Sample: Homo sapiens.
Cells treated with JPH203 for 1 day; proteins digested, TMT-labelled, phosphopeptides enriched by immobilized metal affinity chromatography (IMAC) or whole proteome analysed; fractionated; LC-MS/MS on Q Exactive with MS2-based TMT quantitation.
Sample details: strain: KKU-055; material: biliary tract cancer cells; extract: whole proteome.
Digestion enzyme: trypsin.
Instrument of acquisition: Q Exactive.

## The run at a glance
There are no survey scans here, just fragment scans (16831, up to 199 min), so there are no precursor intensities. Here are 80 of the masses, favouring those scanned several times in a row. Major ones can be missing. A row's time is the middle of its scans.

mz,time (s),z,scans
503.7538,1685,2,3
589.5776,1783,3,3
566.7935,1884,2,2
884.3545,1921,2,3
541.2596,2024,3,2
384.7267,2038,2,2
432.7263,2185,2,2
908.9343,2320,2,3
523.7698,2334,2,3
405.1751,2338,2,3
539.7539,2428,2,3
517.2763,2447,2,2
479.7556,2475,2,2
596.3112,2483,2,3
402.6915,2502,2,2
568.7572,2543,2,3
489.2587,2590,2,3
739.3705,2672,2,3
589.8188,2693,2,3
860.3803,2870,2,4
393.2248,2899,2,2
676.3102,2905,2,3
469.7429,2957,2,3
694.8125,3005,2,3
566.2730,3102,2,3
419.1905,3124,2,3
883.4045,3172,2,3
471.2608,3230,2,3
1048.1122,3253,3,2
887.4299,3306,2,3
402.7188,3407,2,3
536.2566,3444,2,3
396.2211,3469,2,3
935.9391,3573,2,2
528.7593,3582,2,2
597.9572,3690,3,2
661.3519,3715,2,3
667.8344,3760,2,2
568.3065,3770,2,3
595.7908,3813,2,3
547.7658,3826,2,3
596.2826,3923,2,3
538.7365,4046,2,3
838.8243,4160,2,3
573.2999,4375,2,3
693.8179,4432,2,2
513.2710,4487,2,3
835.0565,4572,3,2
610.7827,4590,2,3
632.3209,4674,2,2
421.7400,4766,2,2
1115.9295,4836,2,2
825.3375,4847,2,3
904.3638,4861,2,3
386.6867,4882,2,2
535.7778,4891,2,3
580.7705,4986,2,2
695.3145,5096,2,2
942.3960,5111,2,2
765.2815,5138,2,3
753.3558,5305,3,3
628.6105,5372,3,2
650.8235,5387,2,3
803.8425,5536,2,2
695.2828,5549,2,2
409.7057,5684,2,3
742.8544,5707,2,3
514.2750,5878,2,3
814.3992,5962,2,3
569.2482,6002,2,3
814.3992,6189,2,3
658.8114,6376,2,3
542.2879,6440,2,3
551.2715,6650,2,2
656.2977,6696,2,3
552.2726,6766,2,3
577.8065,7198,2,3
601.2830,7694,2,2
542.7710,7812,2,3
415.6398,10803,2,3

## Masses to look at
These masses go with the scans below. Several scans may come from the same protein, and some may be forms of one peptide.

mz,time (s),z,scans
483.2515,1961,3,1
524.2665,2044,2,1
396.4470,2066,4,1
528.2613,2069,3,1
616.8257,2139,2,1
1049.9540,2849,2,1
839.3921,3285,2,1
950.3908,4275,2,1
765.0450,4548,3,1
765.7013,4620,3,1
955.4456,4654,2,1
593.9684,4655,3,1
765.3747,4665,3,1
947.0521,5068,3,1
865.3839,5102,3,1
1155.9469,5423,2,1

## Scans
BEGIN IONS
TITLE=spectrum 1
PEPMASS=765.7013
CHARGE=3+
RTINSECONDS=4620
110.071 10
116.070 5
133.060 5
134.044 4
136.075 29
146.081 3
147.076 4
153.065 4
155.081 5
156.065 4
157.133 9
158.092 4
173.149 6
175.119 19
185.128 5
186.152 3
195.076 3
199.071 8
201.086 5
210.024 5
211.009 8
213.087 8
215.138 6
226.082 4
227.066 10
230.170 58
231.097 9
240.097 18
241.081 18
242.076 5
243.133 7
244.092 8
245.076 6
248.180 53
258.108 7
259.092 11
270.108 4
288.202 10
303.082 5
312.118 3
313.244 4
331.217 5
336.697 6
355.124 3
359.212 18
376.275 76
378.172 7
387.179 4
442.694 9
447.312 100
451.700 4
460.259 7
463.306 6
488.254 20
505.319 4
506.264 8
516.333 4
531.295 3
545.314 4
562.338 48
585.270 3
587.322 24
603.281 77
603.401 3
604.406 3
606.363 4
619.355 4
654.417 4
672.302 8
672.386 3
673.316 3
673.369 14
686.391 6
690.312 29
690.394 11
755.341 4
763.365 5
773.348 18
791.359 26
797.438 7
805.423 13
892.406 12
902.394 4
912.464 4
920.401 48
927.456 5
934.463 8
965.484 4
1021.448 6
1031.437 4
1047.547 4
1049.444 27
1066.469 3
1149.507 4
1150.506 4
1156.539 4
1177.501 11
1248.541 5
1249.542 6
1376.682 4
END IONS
Best hit: (tmt)-EEN(deam)STEEQALEDQN(deam)AK(tmt) (very high, 99%)
Protein: Something about silencing protein 10 (UTP3, Q9NQZ2)
Peak assignments: 157.133 (AL-CO internal) | 185.128 (AL internal) | 213.087 (TE-H2O internal) | 215.138 (LE-CO internal) | 227.066 (EN(deam)-H2O internal) | 230.170 (tag ion) | 231.097 (TE internal) | 240.097 (EQ-H2O internal) | 241.081 (EE-H2O internal) | 243.133 (LE internal) | 244.092 (DQ internal) | 245.076 (EN(deam) internal) | 258.108 (EQ internal) | 259.092 (EE internal) | 331.217 (a1) | 359.212 (b1) | 376.275 (y1) | 447.312 (y2) | 460.259 (a2) | 488.254 (b2) | 545.314 (y3-NH3) | 562.338 (y3) | 585.270 (b3-H2O) | 603.281 (b3) | 672.302 (b4-H2O) | 672.386 (y4-H2O) | 673.369 (y4-NH3) | 690.312 (b4) | 690.394 (y4) | 763.365 (a5) | 773.348 (b5-H2O) | 791.359 (b5) | 805.423 (y5) | 892.406 (a6) | 902.394 (b6-H2O) | 920.401 (b6) | 934.463 (y6) | 1021.448 (a7) | 1031.437 (b7-H2O) | 1047.547 (y7) | 1049.444 (b7) | 1149.507 (a8) | 1150.506 (a8 13C) | 1177.501 (b8) | 1248.541 (b9) | 1249.542 (b9 13C)

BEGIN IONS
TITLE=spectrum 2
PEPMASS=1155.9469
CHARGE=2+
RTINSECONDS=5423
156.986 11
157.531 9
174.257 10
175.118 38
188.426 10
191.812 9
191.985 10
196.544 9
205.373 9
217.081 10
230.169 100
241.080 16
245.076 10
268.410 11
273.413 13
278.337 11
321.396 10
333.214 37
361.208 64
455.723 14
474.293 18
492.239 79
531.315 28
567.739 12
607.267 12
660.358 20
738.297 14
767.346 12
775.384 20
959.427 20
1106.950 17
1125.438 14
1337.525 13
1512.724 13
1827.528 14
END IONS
Best hit: (tmt)-MLGEDS(ph)DEEEEMDTSER (very high, 99%)
Protein: Kanadaptin (SLC4A1AP, Q9BWU0)
Peak assignments: 175.118 (y1) | 217.081 (DT internal) | 230.169 (tag ion) | 245.076 (ED internal) | 333.214 (a1) | 361.208 (b1) | 474.293 (b2) | 492.239 (y4) | 531.315 (b3) | 607.267 (y5) | 660.358 (b4) | 775.384 (b5) | 959.427 (b7-H3PO4) | 1106.950 (p-H3PO4²⁺) | 1125.438 (y9)

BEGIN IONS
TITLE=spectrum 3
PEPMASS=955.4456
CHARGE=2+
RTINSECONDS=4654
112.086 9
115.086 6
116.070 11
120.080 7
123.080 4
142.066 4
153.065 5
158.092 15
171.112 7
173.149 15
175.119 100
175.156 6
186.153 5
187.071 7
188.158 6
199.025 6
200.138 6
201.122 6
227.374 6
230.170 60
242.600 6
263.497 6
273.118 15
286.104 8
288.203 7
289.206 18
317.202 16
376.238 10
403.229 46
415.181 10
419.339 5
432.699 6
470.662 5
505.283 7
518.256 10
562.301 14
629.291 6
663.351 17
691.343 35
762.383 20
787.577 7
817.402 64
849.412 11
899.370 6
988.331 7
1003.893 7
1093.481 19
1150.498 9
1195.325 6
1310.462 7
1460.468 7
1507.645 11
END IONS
Best hit: (tmt)-SSTGEASEN(deam)GLEDIDR (very high, 99%)
Protein: Ribosome quality control complex subunit TCF25 (TCF25, Q9BQ70)
Peak assignments: 112.086 (Imm-R-NH3) | 158.092 (y1-NH3) | 171.112 (GL internal) | 175.119 (y1) | 187.071 (GE internal) | 230.170 (tag ion) | 273.118 (y2-NH3) | 289.206 (a1) | 317.202 (b1) | 376.238 (a2) | 403.229 (y3) | 415.181 (EN(deam)GL internal) | 505.283 (b3) | 518.256 (y4) | 562.301 (b4) | 629.291 (y5-H2O) | 663.351 (a5) | 691.343 (b5) | 762.383 (b6) | 817.402 (y7) | 849.412 (b7) | 1093.481 (b9) | 1150.498 (b10) | 1507.645 (b13)

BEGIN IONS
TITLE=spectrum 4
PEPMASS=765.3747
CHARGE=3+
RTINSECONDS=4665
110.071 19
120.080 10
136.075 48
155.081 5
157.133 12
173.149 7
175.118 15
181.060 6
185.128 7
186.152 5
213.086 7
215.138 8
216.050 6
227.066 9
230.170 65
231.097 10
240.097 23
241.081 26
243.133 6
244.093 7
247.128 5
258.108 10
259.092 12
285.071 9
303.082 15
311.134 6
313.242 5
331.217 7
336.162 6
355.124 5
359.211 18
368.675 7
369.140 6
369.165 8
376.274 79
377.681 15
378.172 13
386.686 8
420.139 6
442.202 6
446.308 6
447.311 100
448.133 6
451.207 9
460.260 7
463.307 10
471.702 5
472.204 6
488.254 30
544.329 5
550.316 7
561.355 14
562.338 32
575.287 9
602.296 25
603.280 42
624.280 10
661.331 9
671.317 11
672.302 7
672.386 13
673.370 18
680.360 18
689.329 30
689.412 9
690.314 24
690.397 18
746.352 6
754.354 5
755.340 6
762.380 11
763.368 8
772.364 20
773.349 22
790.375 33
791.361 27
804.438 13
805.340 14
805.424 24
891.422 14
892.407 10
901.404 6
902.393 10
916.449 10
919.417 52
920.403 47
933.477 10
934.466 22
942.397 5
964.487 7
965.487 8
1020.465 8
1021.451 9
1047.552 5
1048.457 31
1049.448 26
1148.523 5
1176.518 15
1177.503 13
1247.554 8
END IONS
Compared with scan 1, this peptide measures about 0.98 Da lighter. Recurring here: that scan's b2, y1, y2, y3, y4, y5, y6 and y7. Moved by the same mass: that scan's b3 to 602.296, b4 to 689.329, b5 to 790.375, b6 to 919.417, b7 to 1048.457.
Best hit: (tmt)-EENSTEEQALEDQN(deam)AK(tmt) (moderate, 75%) or (tmt)-EENSTEEQALEDQ(deam)NAK(tmt) (very low, 25%)
Same sequence; the site is what is uncertain.
Protein: Something about silencing protein 10 (UTP3, Q9NQZ2)
Peak assignments (first sequence): 157.133 (AL-CO internal) | 185.128 (AL internal) | 213.086 (TE-H2O internal) | 215.138 (LE-CO internal) | 230.170 (tag ion) | 231.097 (TE internal) | 240.097 (EQ-H2O internal) | 241.081 (EE-H2O internal) | 243.133 (LE internal) | 244.093 (EN internal) | 258.108 (EQ internal) | 259.092 (EE internal) | 331.217 (a1) | 359.211 (b1) | 376.274 (y1) | 447.311 (y2) | 460.260 (a2) | 488.254 (b2) | 544.329 (y3-H2O) | 562.338 (y3) | 602.296 (b3) | 661.331 (a4) | 671.317 (b4-H2O) | 672.302 (b4-NH3) | 672.386 (y4-H2O) | 673.370 (y4-NH3) | 689.329 (b4) | 690.397 (y4) | 762.380 (a5) | 772.364 (b5-H2O) | 773.349 (b5-NH3) | 790.375 (b5) | 805.424 (y5) | 891.422 (a6) | 901.404 (b6-H2O) | 902.393 (b6-NH3) | 916.449 (y6-H2O) | 919.417 (b6) | 934.466 (y6) | 1020.465 (a7) | 1047.552 (y7) | 1048.457 (b7) | 1148.523 (a8) | 1176.518 (b8) | 1247.554 (b9)

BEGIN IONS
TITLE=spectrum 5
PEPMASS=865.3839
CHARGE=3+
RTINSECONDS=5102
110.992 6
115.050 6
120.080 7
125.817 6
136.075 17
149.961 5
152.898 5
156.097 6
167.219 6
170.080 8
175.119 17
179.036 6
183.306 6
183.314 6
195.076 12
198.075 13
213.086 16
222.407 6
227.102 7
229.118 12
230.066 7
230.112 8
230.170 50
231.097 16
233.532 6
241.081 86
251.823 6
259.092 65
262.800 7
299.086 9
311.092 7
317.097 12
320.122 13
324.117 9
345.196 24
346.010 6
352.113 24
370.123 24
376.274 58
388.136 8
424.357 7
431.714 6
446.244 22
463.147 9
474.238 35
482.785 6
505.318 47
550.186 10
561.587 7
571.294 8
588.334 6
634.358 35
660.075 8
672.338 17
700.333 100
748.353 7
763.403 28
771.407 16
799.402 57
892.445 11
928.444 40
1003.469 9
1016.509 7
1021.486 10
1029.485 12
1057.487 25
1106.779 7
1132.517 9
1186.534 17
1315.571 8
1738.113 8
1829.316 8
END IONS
Best hit: (tmt)-DEPEVEEEEEEEEEEEK(tmt) (very high, 99%)
Protein: Kanadaptin (SLC4A1AP, Q9BWU0)
Peak assignments: 227.102 (EP internal) | 229.118 (EV internal) | 230.170 (tag ion) | 231.097 (EE-CO internal) | 241.081 (EE-H2O internal) | 259.092 (EE internal) | 345.196 (b1) | 370.123 (EEE-H2O internal) | 376.274 (y1) | 388.136 (EEE internal) | 446.244 (a2) | 474.238 (b2) | 505.318 (y2) | 571.294 (b3) | 634.358 (y3) | 672.338 (a4) | 700.333 (b4) | 763.403 (y4) | 771.407 (a5) | 799.402 (b5) | 892.445 (y5) | 928.444 (b6) | 1003.469 (y6-H2O) | 1021.486 (y6) | 1029.485 (a7) | 1057.487 (b7) | 1132.517 (y7-H2O) | 1186.534 (b8) | 1315.571 (b9)

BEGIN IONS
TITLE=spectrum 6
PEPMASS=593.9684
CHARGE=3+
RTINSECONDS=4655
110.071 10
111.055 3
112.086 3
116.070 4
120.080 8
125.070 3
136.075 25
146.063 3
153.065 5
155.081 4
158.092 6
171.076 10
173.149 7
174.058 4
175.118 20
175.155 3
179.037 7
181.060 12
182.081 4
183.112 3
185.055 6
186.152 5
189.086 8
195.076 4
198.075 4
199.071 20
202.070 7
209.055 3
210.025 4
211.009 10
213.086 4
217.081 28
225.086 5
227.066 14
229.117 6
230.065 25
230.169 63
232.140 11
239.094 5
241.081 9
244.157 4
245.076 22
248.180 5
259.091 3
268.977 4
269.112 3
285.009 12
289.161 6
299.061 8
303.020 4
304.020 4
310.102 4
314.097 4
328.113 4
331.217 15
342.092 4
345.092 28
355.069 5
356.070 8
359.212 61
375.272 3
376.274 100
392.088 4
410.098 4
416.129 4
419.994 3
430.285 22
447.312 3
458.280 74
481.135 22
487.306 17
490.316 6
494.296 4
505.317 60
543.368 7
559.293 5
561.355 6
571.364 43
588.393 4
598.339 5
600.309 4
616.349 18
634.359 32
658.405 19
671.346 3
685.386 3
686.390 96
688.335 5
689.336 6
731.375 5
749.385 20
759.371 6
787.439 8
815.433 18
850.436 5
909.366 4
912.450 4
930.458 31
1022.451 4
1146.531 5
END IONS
Best hit: (tmt)-EVLDEDTDEEK(tmt) (very high, 99%)
Protein: Rab GTPase-activating protein 1 (RABGAP1, Q9Y3P9)
Peak assignments: 189.086 (DT-CO internal) | 199.071 (DT-H2O internal) | 217.081 (DT internal) | 227.066 (DE-H2O internal) | 229.117 (LD internal) | 230.169 (tag ion) | 241.081 (EE-H2O internal) | 244.157 (y2-H2O²⁺) | 245.076 (DE internal) | 259.091 (EE internal) | 331.217 (a1) | 359.212 (b1) | 376.274 (y1) | 430.285 (a2) | 458.280 (b2) | 487.306 (y2-H2O) | 505.317 (y2) | 543.368 (a3) | 571.364 (b3) | 616.349 (y3-H2O) | 634.359 (y3) | 686.390 (b4) | 731.375 (y4-H2O) | 749.385 (y4) | 787.439 (a5) | 815.433 (b5) | 850.436 (y5) | 912.450 (b6-H2O) | 930.458 (b6) | 1146.531 (b8)

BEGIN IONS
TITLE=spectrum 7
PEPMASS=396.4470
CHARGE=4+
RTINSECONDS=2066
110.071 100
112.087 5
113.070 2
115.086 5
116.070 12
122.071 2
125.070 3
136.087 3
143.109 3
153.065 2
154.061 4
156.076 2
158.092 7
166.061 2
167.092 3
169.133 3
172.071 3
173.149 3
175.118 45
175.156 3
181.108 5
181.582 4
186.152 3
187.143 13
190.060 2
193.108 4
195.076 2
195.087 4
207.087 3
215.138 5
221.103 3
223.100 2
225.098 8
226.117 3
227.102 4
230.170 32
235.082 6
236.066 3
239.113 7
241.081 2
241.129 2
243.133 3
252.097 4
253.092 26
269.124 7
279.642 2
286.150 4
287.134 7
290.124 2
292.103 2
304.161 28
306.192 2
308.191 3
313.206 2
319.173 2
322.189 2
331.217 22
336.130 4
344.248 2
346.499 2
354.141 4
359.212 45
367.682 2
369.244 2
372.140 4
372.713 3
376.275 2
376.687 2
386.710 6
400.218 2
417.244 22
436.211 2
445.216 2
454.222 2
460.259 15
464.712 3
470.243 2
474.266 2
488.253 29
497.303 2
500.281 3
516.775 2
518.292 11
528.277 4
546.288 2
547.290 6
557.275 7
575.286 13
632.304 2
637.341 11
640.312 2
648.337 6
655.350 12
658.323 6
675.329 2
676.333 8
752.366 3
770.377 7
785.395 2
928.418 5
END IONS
Best hit: (tmt)-EESTHDHTIER (very high, 99%)
Protein: RNA-binding protein 6 (RBM6, P78332)
Peak assignments: 110.071 (Imm-H) | 112.087 (Imm-R-NH3) | 158.092 (y1-NH3) | 175.118 (y1) | 187.143 (TI-CO internal) | 215.138 (TI internal) | 221.103 (TH-H2O internal) | 225.098 (HD-CO internal) | 230.170 (tag ion) | 239.113 (TH internal) | 243.133 (IE internal) | 253.092 (HD internal) | 286.150 (y2-H2O) | 287.134 (y2-NH3) | 304.161 (y2) | 319.173 (y5-H2O²⁺) | 331.217 (a1) | 336.130 (THD-H2O internal) | 354.141 (THD internal) | 359.212 (b1) | 376.687 (y6-H2O²⁺) | 400.218 (y3-NH3) | 417.244 (y3) | 445.216 (y7-H2O²⁺) | 454.222 (y7²⁺) | 460.259 (a2) | 464.712 (b6²⁺) | 470.243 (b2-H2O) | 488.253 (b2) | 500.281 (y4-H2O) | 518.292 (y4) | 547.290 (a3) | 557.275 (b3-H2O) | 575.286 (b3) | 637.341 (y5-H2O) | 640.312 (b9²⁺) | 648.337 (a4) | 655.350 (y5) | 658.323 (b4-H2O) | 676.333 (b4) | 752.366 (y6-H2O) | 770.377 (y6) | 928.418 (b6)

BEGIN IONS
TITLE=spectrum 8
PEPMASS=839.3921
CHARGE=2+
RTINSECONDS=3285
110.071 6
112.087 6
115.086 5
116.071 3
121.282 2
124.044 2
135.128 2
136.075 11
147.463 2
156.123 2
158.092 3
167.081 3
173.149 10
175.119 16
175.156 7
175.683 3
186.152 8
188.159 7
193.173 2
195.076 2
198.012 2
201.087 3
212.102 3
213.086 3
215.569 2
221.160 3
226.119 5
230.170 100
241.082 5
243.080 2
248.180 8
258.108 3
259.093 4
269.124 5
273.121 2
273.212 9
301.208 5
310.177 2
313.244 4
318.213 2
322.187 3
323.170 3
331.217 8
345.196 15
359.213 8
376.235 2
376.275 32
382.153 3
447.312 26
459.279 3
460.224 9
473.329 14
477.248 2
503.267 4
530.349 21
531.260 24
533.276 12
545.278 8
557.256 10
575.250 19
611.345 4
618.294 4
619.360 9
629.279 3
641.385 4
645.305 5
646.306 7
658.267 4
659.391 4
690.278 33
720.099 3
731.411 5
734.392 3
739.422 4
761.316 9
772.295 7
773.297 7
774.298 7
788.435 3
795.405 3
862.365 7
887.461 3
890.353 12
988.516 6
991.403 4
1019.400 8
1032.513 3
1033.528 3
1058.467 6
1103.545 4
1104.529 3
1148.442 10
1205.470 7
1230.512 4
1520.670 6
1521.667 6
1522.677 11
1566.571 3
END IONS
Best hit: (tmt)-DDDDAEEEGPK(tmt) (high, 90%)
Protein: Ribosome quality control complex subunit TCF25 (TCF25, Q9BQ70)
Peak assignments: 230.170 (tag ion) | 345.196 (b1) | 376.275 (y1) | 460.224 (b2) | 473.329 (y2) | 530.349 (y3) | 575.250 (b3) | 641.385 (y4-H2O) | 659.391 (y4) | 690.278 (b4) | 761.316 (b5) | 788.435 (y5) | 862.365 (a6) | 890.353 (b6) | 988.516 (y7) | 991.403 (a7) | 1019.400 (b7) | 1103.545 (y8) | 1148.442 (b8) | 1205.470 (b9)

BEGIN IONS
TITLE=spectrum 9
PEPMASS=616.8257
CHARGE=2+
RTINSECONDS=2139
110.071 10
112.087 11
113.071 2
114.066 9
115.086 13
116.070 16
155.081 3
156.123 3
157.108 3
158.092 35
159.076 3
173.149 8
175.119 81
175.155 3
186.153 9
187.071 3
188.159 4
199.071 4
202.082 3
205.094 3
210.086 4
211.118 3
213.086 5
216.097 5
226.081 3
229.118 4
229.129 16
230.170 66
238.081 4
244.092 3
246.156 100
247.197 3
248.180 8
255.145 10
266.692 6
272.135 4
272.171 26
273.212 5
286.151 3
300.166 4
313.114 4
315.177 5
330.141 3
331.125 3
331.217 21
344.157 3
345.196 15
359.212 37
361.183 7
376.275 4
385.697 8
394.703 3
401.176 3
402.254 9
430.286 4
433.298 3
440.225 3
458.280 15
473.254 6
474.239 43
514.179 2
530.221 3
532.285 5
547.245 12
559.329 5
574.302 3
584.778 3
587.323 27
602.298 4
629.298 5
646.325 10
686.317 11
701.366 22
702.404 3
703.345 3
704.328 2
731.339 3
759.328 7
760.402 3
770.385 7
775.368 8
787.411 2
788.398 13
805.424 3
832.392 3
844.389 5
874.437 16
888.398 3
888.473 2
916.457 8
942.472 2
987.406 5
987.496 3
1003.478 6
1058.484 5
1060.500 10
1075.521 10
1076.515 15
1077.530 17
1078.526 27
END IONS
Best hit: (tmt)-EVENSQAAR (very high, 99%)
Protein: Protein FAM204A (FAM204A, Q9H8W3)
Peak assignments: 112.087 (Imm-R-NH3) | 157.108 (y1-H2O) | 158.092 (y1-NH3) | 175.119 (y1) | 202.082 (NS internal) | 216.097 (SQ internal) | 226.081 (EN-H2O internal) | 229.118 (VE internal) | 229.129 (y2-NH3) | 230.170 (tag ion) | 244.092 (EN internal) | 246.156 (y2) | 300.166 (y3-NH3) | 313.114 (ENS-H2O internal) | 330.141 (NSQ internal) | 331.125 (ENS internal) | 331.217 (a1) | 359.212 (b1) | 401.176 (NSQA internal) | 430.286 (a2) | 458.280 (b2) | 532.285 (y5) | 559.329 (a3) | 587.323 (b3) | 629.298 (y6-NH3) | 646.325 (y6) | 701.366 (b4) | 760.402 (a5) | 770.385 (b5-H2O) | 775.368 (y7) | 788.398 (b5) | 874.437 (y8) | 916.457 (b6) | 987.496 (b7)

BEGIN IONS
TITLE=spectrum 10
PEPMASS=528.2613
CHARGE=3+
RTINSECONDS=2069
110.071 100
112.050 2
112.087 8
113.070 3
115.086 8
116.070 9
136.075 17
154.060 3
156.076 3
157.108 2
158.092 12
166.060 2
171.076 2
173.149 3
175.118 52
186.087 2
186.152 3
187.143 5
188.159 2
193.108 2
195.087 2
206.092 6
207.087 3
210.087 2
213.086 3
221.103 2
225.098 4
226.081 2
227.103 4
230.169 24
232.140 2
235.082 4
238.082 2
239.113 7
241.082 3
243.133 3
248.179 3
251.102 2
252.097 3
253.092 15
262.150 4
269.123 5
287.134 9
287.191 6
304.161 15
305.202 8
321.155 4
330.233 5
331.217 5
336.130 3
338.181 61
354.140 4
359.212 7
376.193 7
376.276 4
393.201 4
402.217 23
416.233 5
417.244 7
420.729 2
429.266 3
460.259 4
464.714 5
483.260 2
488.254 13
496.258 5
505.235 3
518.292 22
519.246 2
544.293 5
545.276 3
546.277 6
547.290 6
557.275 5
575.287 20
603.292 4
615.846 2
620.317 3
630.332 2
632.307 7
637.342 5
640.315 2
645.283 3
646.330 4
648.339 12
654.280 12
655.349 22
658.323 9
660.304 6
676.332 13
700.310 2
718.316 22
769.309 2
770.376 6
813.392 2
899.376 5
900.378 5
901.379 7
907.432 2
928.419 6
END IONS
The same neutral mass as scan 7, in a different charge state and at about the same time. Recurring here: scan 7's b6, b6²⁺, y1, y2, y3, y4, y5 and y6.
Best hit: (tmt)-EESTHDHTIER (very high, 99%)
Protein: RNA-binding protein 6 (RBM6, P78332)
Peak assignments: 110.071 (Imm-H) | 112.087 (Imm-R-NH3) | 157.108 (y1-H2O) | 158.092 (y1-NH3) | 175.118 (y1) | 221.103 (TH-H2O internal) | 225.098 (HD-CO internal) | 230.169 (tag ion) | 239.113 (TH internal) | 243.133 (IE internal) | 253.092 (HD internal) | 287.134 (y2-NH3) | 304.161 (y2) | 331.217 (a1) | 336.130 (THD-H2O internal) | 354.140 (THD internal) | 359.212 (b1) | 417.244 (y3) | 460.259 (a2) | 464.714 (b6²⁺) | 488.254 (b2) | 518.292 (y4) | 547.290 (a3) | 557.275 (b3-H2O) | 575.287 (b3) | 637.342 (y5-H2O) | 648.339 (a4) | 655.349 (y5) | 658.323 (b4-H2O) | 676.332 (b4) | 770.376 (y6) | 813.392 (b5) | 907.432 (y7) | 928.419 (b6)

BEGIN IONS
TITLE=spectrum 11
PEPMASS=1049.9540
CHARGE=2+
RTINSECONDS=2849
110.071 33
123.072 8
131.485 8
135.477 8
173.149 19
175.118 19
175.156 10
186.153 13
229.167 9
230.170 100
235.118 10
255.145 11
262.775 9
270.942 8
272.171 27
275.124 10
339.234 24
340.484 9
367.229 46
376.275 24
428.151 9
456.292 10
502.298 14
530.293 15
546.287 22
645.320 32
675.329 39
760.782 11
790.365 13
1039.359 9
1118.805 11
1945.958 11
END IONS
Best hit: (tmt)-HYN(deam)GEAYEDDEHHPR (high, 90%)
Protein: DnaJ homolog subfamily A member 1 (DNAJA1, P31689)
Peak assignments: 110.071 (Imm-H) | 175.118 (y1) | 230.170 (tag ion) | 235.118 (HP internal) | 255.145 (y2-NH3) | 272.171 (y2) | 275.124 (HH internal) | 339.234 (a1) | 367.229 (b1) | 502.298 (a2) | 530.293 (b2) | 546.287 (y4) | 645.320 (b3) | 675.329 (y5) | 790.365 (y6)

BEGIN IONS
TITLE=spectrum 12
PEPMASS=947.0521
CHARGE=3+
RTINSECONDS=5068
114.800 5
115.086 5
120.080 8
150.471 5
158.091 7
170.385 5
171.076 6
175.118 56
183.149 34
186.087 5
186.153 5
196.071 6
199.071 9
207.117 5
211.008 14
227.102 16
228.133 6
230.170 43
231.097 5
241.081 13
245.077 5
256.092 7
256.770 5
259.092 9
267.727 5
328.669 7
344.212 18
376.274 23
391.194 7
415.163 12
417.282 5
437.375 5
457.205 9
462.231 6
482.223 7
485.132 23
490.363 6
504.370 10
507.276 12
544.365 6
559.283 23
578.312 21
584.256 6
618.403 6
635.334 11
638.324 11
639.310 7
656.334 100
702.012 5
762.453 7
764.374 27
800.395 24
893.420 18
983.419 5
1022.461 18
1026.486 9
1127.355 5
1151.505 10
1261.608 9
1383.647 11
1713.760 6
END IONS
Best hit: (tmt)-NYAGEEEEEGS(ph)GSSEGFDPPATDR (very low, 35%) or (tmt)-NYAGEEEEEGSGSS(ph)EGFDPPATDR (very low, 35%) or (tmt)-NYAGEEEEEGSGS(ph)SEGFDPPATDR (very low, 30%)
Same sequence; the site is what is uncertain.
Protein: Y-box-binding protein 3 (YBX3, P16989)
Peak assignments (first sequence): 120.080 (Imm-F) | 158.091 (y1-NH3) | 175.118 (y1) | 230.170 (tag ion) | 231.097 (EE-CO internal) | 241.081 (EE-H2O internal) | 259.092 (EE internal) | 328.669 (y6²⁺) | 344.212 (b1) | 391.194 (y3) | 457.205 (FDPP internal) | 462.231 (y4) | 482.223 (PPATD internal) | 507.276 (b2) | 559.283 (y5) | 578.312 (b3) | 635.334 (b4) | 638.324 (y6-H2O) | 639.310 (y6-NH3) | 656.334 (y6) | 764.374 (b5) | 893.420 (b6) | 1022.461 (b7) | 1151.505 (b8)

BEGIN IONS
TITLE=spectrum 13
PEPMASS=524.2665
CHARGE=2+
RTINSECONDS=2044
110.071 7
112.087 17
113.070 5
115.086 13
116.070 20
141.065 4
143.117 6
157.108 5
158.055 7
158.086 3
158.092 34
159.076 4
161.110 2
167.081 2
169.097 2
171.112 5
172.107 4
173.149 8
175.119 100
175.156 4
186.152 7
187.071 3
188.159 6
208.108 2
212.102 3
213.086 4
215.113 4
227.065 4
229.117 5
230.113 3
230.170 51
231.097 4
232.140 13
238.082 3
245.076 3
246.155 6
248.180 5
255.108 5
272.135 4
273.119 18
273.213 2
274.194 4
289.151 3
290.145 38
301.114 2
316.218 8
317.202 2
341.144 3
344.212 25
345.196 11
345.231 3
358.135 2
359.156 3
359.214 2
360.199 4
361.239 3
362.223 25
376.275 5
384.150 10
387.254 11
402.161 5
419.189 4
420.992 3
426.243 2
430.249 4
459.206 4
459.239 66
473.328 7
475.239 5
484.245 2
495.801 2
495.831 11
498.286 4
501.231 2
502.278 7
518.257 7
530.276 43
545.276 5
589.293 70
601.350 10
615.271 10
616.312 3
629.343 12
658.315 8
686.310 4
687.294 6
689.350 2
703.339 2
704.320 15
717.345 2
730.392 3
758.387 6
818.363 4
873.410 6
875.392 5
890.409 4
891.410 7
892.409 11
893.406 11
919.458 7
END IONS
Best hit: (tmt)-NN(deam)AVEDR (very high, 99%)
Protein: CUGBP Elav-like family member 1 (CELF1, Q92879)
Peak assignments: 112.087 (Imm-R-NH3) | 143.117 (AV-CO internal) | 157.108 (y1-H2O) | 158.092 (y1-NH3) | 159.076 (N(deam)A-CO internal) | 171.112 (AV internal) | 175.119 (y1) | 187.071 (N(deam)A internal) | 227.065 (ED-H2O internal) | 229.117 (VE internal) | 230.170 (tag ion) | 245.076 (ED internal) | 272.135 (y2-H2O) | 273.119 (y2-NH3) | 290.145 (y2) | 316.218 (a1) | 344.212 (b1) | 402.161 (y3-NH3) | 419.189 (y3) | 459.239 (b2) | 501.231 (y4-NH3) | 502.278 (a3) | 518.257 (y4) | 530.276 (b3) | 589.293 (y5) | 601.350 (a4) | 629.343 (b4) | 686.310 (y6-H2O) | 687.294 (y6-NH3) | 704.320 (y6) | 730.392 (a5) | 758.387 (b5) | 873.410 (b6)

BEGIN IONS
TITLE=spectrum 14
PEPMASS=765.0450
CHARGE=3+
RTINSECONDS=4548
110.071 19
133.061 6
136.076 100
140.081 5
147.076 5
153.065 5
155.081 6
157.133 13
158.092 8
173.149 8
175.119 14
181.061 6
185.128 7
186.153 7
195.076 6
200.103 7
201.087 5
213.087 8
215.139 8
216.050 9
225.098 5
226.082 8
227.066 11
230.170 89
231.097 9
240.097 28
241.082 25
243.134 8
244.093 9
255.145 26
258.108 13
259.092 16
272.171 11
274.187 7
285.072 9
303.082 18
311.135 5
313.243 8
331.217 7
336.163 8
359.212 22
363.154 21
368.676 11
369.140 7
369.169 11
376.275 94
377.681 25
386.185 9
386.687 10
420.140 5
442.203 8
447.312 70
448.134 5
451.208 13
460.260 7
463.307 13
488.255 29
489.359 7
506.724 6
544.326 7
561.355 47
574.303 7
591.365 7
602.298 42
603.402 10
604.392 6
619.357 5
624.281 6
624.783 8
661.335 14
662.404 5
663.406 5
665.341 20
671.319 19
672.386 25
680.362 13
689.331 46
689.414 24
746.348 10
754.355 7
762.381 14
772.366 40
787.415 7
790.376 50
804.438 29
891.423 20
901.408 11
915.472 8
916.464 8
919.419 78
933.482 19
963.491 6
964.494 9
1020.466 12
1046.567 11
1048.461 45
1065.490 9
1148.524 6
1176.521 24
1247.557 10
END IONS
Compared with scan 1, the neutral mass is about 1.97 Da lighter. Shared peaks include that scan's b1, b2, y1 and y2.
Best hit: (tmt)-EENSTEEQALEDQNAK(tmt) (very high, 99%)
Protein: Something about silencing protein 10 (UTP3, Q9NQZ2)
Peak assignments: 157.133 (AL-CO internal) | 185.128 (AL internal) | 200.103 (QA internal) | 213.087 (TE-H2O internal) | 215.139 (LE-CO internal) | 226.082 (EN-H2O internal) | 230.170 (tag ion) | 231.097 (TE internal) | 240.097 (EQ-H2O internal) | 241.082 (EE-H2O internal) | 243.134 (LE internal) | 244.093 (EN internal) | 258.108 (EQ internal) | 259.092 (EE internal) | 331.217 (a1) | 359.212 (b1) | 376.275 (y1) | 447.312 (y2) | 460.260 (a2) | 488.255 (b2) | 544.326 (y3-NH3) | 561.355 (y3) | 574.303 (a3) | 602.298 (b3) | 661.335 (a4) | 671.319 (b4-H2O) | 672.386 (y4-NH3) | 689.331 (b4) | 689.414 (y4) | 762.381 (a5) | 772.366 (b5-H2O) | 787.415 (y5-NH3) | 790.376 (b5) | 804.438 (y5) | 891.423 (a6) | 901.408 (b6-H2O) | 915.472 (y6-H2O) | 916.464 (y6-NH3) | 919.419 (b6) | 933.482 (y6) | 1020.466 (a7) | 1046.567 (y7) | 1048.461 (b7) | 1148.524 (a8) | 1176.521 (b8) | 1247.557 (b9)

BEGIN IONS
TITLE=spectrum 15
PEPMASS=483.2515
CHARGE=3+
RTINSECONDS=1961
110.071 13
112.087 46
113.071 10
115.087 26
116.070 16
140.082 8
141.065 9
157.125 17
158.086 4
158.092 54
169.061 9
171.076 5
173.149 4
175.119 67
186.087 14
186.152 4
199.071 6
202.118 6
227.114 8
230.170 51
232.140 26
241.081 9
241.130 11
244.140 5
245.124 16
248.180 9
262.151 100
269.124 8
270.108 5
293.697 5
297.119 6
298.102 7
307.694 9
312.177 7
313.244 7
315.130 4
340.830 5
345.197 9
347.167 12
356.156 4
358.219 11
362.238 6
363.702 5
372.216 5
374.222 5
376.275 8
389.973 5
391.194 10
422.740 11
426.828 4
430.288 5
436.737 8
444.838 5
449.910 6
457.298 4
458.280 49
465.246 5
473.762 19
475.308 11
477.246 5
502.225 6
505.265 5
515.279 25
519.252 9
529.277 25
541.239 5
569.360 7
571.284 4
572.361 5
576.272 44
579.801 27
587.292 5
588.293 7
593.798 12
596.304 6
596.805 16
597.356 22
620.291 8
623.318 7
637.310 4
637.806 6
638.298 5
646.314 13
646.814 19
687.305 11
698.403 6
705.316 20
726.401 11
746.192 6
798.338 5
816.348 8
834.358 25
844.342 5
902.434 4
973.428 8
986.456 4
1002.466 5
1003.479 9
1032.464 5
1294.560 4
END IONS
Best hit: (tmt)-K(succ)REEGQESR (high, 90%)
Protein: RNA-binding protein 6 (RBM6, P78332)
Peak assignments: 112.087 (Imm-R-NH3) | 158.092 (y1-NH3) | 175.119 (y1) | 186.087 (GQ internal) | 230.170 (tag ion) | 244.140 (y2-H2O) | 245.124 (y2-NH3) | 262.151 (y2) | 297.119 (EGQ-H2O internal) | 307.694 (b2²⁺) | 315.130 (EGQ internal) | 363.702 (b3-NH3²⁺) | 372.216 (b3²⁺) | 391.194 (y3) | 430.288 (a1) | 436.737 (b4²⁺) | 458.280 (b1) | 465.246 (b5²⁺) | 477.246 (p-H2O³⁺) | 502.225 (y4-NH3) | 519.252 (y4) | 529.277 (b6²⁺) | 576.272 (y5) | 593.798 (b7²⁺) | 597.356 (b2-NH3) | 637.310 (b8²⁺) | 637.806 (b8²⁺ 13C) | 687.305 (y6-H2O) | 705.316 (y6) | 726.401 (b3-NH3) | 816.348 (y7-H2O) | 834.358 (y7) | 973.428 (y8-NH3)

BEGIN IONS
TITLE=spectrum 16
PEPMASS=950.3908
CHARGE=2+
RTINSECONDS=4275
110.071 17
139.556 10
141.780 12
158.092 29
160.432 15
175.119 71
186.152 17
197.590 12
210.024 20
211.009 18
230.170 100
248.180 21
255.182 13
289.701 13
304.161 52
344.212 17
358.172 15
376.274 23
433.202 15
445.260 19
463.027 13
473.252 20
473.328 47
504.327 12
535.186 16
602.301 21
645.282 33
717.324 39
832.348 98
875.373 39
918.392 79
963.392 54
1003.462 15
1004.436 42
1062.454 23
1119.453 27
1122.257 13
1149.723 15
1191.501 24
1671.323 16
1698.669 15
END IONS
Best hit: (tmt)-NEEDDMVEM(ox)EEER (very high, 99%)
Protein: Nucleobindin-2 (NUCB2, P80303)
Peak assignments: 158.092 (y1-NH3) | 175.119 (y1) | 230.170 (tag ion) | 304.161 (y2) | 344.212 (b1) | 433.202 (y3) | 445.260 (a2) | 473.252 (b2) | 602.301 (b3) | 645.282 (y5-CH4SO) | 717.324 (b4) | 832.348 (b5) | 918.392 (p-CH4SO²⁺) | 963.392 (b6) | 1004.436 (y8-CH4SO) | 1062.454 (b7) | 1119.453 (y9-CH4SO) | 1191.501 (b8)

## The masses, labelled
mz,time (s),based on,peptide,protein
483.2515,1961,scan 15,(tmt)-K(succ)REEGQESR,RBM6
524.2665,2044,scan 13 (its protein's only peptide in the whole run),(tmt)-NN(deam)AVEDR,CELF1 (rests on one peptide)
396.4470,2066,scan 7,(tmt)-EESTHDHTIER,RBM6
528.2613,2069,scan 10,(tmt)-EESTHDHTIER,RBM6
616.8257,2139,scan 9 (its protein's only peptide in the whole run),(tmt)-EVENSQAAR,FAM204A (rests on one peptide)
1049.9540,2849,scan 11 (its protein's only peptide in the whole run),(tmt)-HYN(deam)GEAYEDDEHHPR,DNAJA1 (rests on one peptide)
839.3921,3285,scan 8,(tmt)-DDDDAEEEGPK(tmt),TCF25
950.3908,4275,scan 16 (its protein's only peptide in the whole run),(tmt)-NEEDDMVEM(ox)EEER,NUCB2 (rests on one peptide)
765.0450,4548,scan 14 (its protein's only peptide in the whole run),(tmt)-EENSTEEQALEDQNAK(tmt),UTP3 (rests on one peptide)
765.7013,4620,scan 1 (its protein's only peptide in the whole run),(tmt)-EEN(deam)STEEQALEDQN(deam)AK(tmt),UTP3 (rests on one peptide)
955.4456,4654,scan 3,(tmt)-SSTGEASEN(deam)GLEDIDR,TCF25
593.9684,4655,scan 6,(tmt)-EVLDEDTDEEK(tmt),RABGAP1
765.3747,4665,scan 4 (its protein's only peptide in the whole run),(tmt)-EENSTEEQALEDQN(deam)AK(tmt) (site uncertain),UTP3 (rests on one peptide)
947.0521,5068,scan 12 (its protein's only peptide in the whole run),(tmt)-NYAGEEEEEGS(ph)GSSEGFDPPATDR (site uncertain),YBX3 (rests on one peptide)
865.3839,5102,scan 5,(tmt)-DEPEVEEEEEEEEEEEK(tmt),SLC4A1AP
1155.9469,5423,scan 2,(tmt)-MLGEDS(ph)DEEEEMDTSER,SLC4A1AP

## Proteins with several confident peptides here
- Scans 2 and 5: 2 peptides of Kanadaptin (SLC4A1AP, Q9BWU0). These scans cover residues 253-269 and 589-605 of its 742 residues.
- Scans 3 and 8: 2 peptides of Ribosome quality control complex subunit TCF25 (TCF25, Q9BQ70). These scans cover residues 30-40 and 137-152 of its 676 residues.
- Scans 7, 10 and 15: 2 peptides of RNA-binding protein 6 (RBM6, P78332). These scans cover residues 314-324 and 606-614 of its 1123 residues.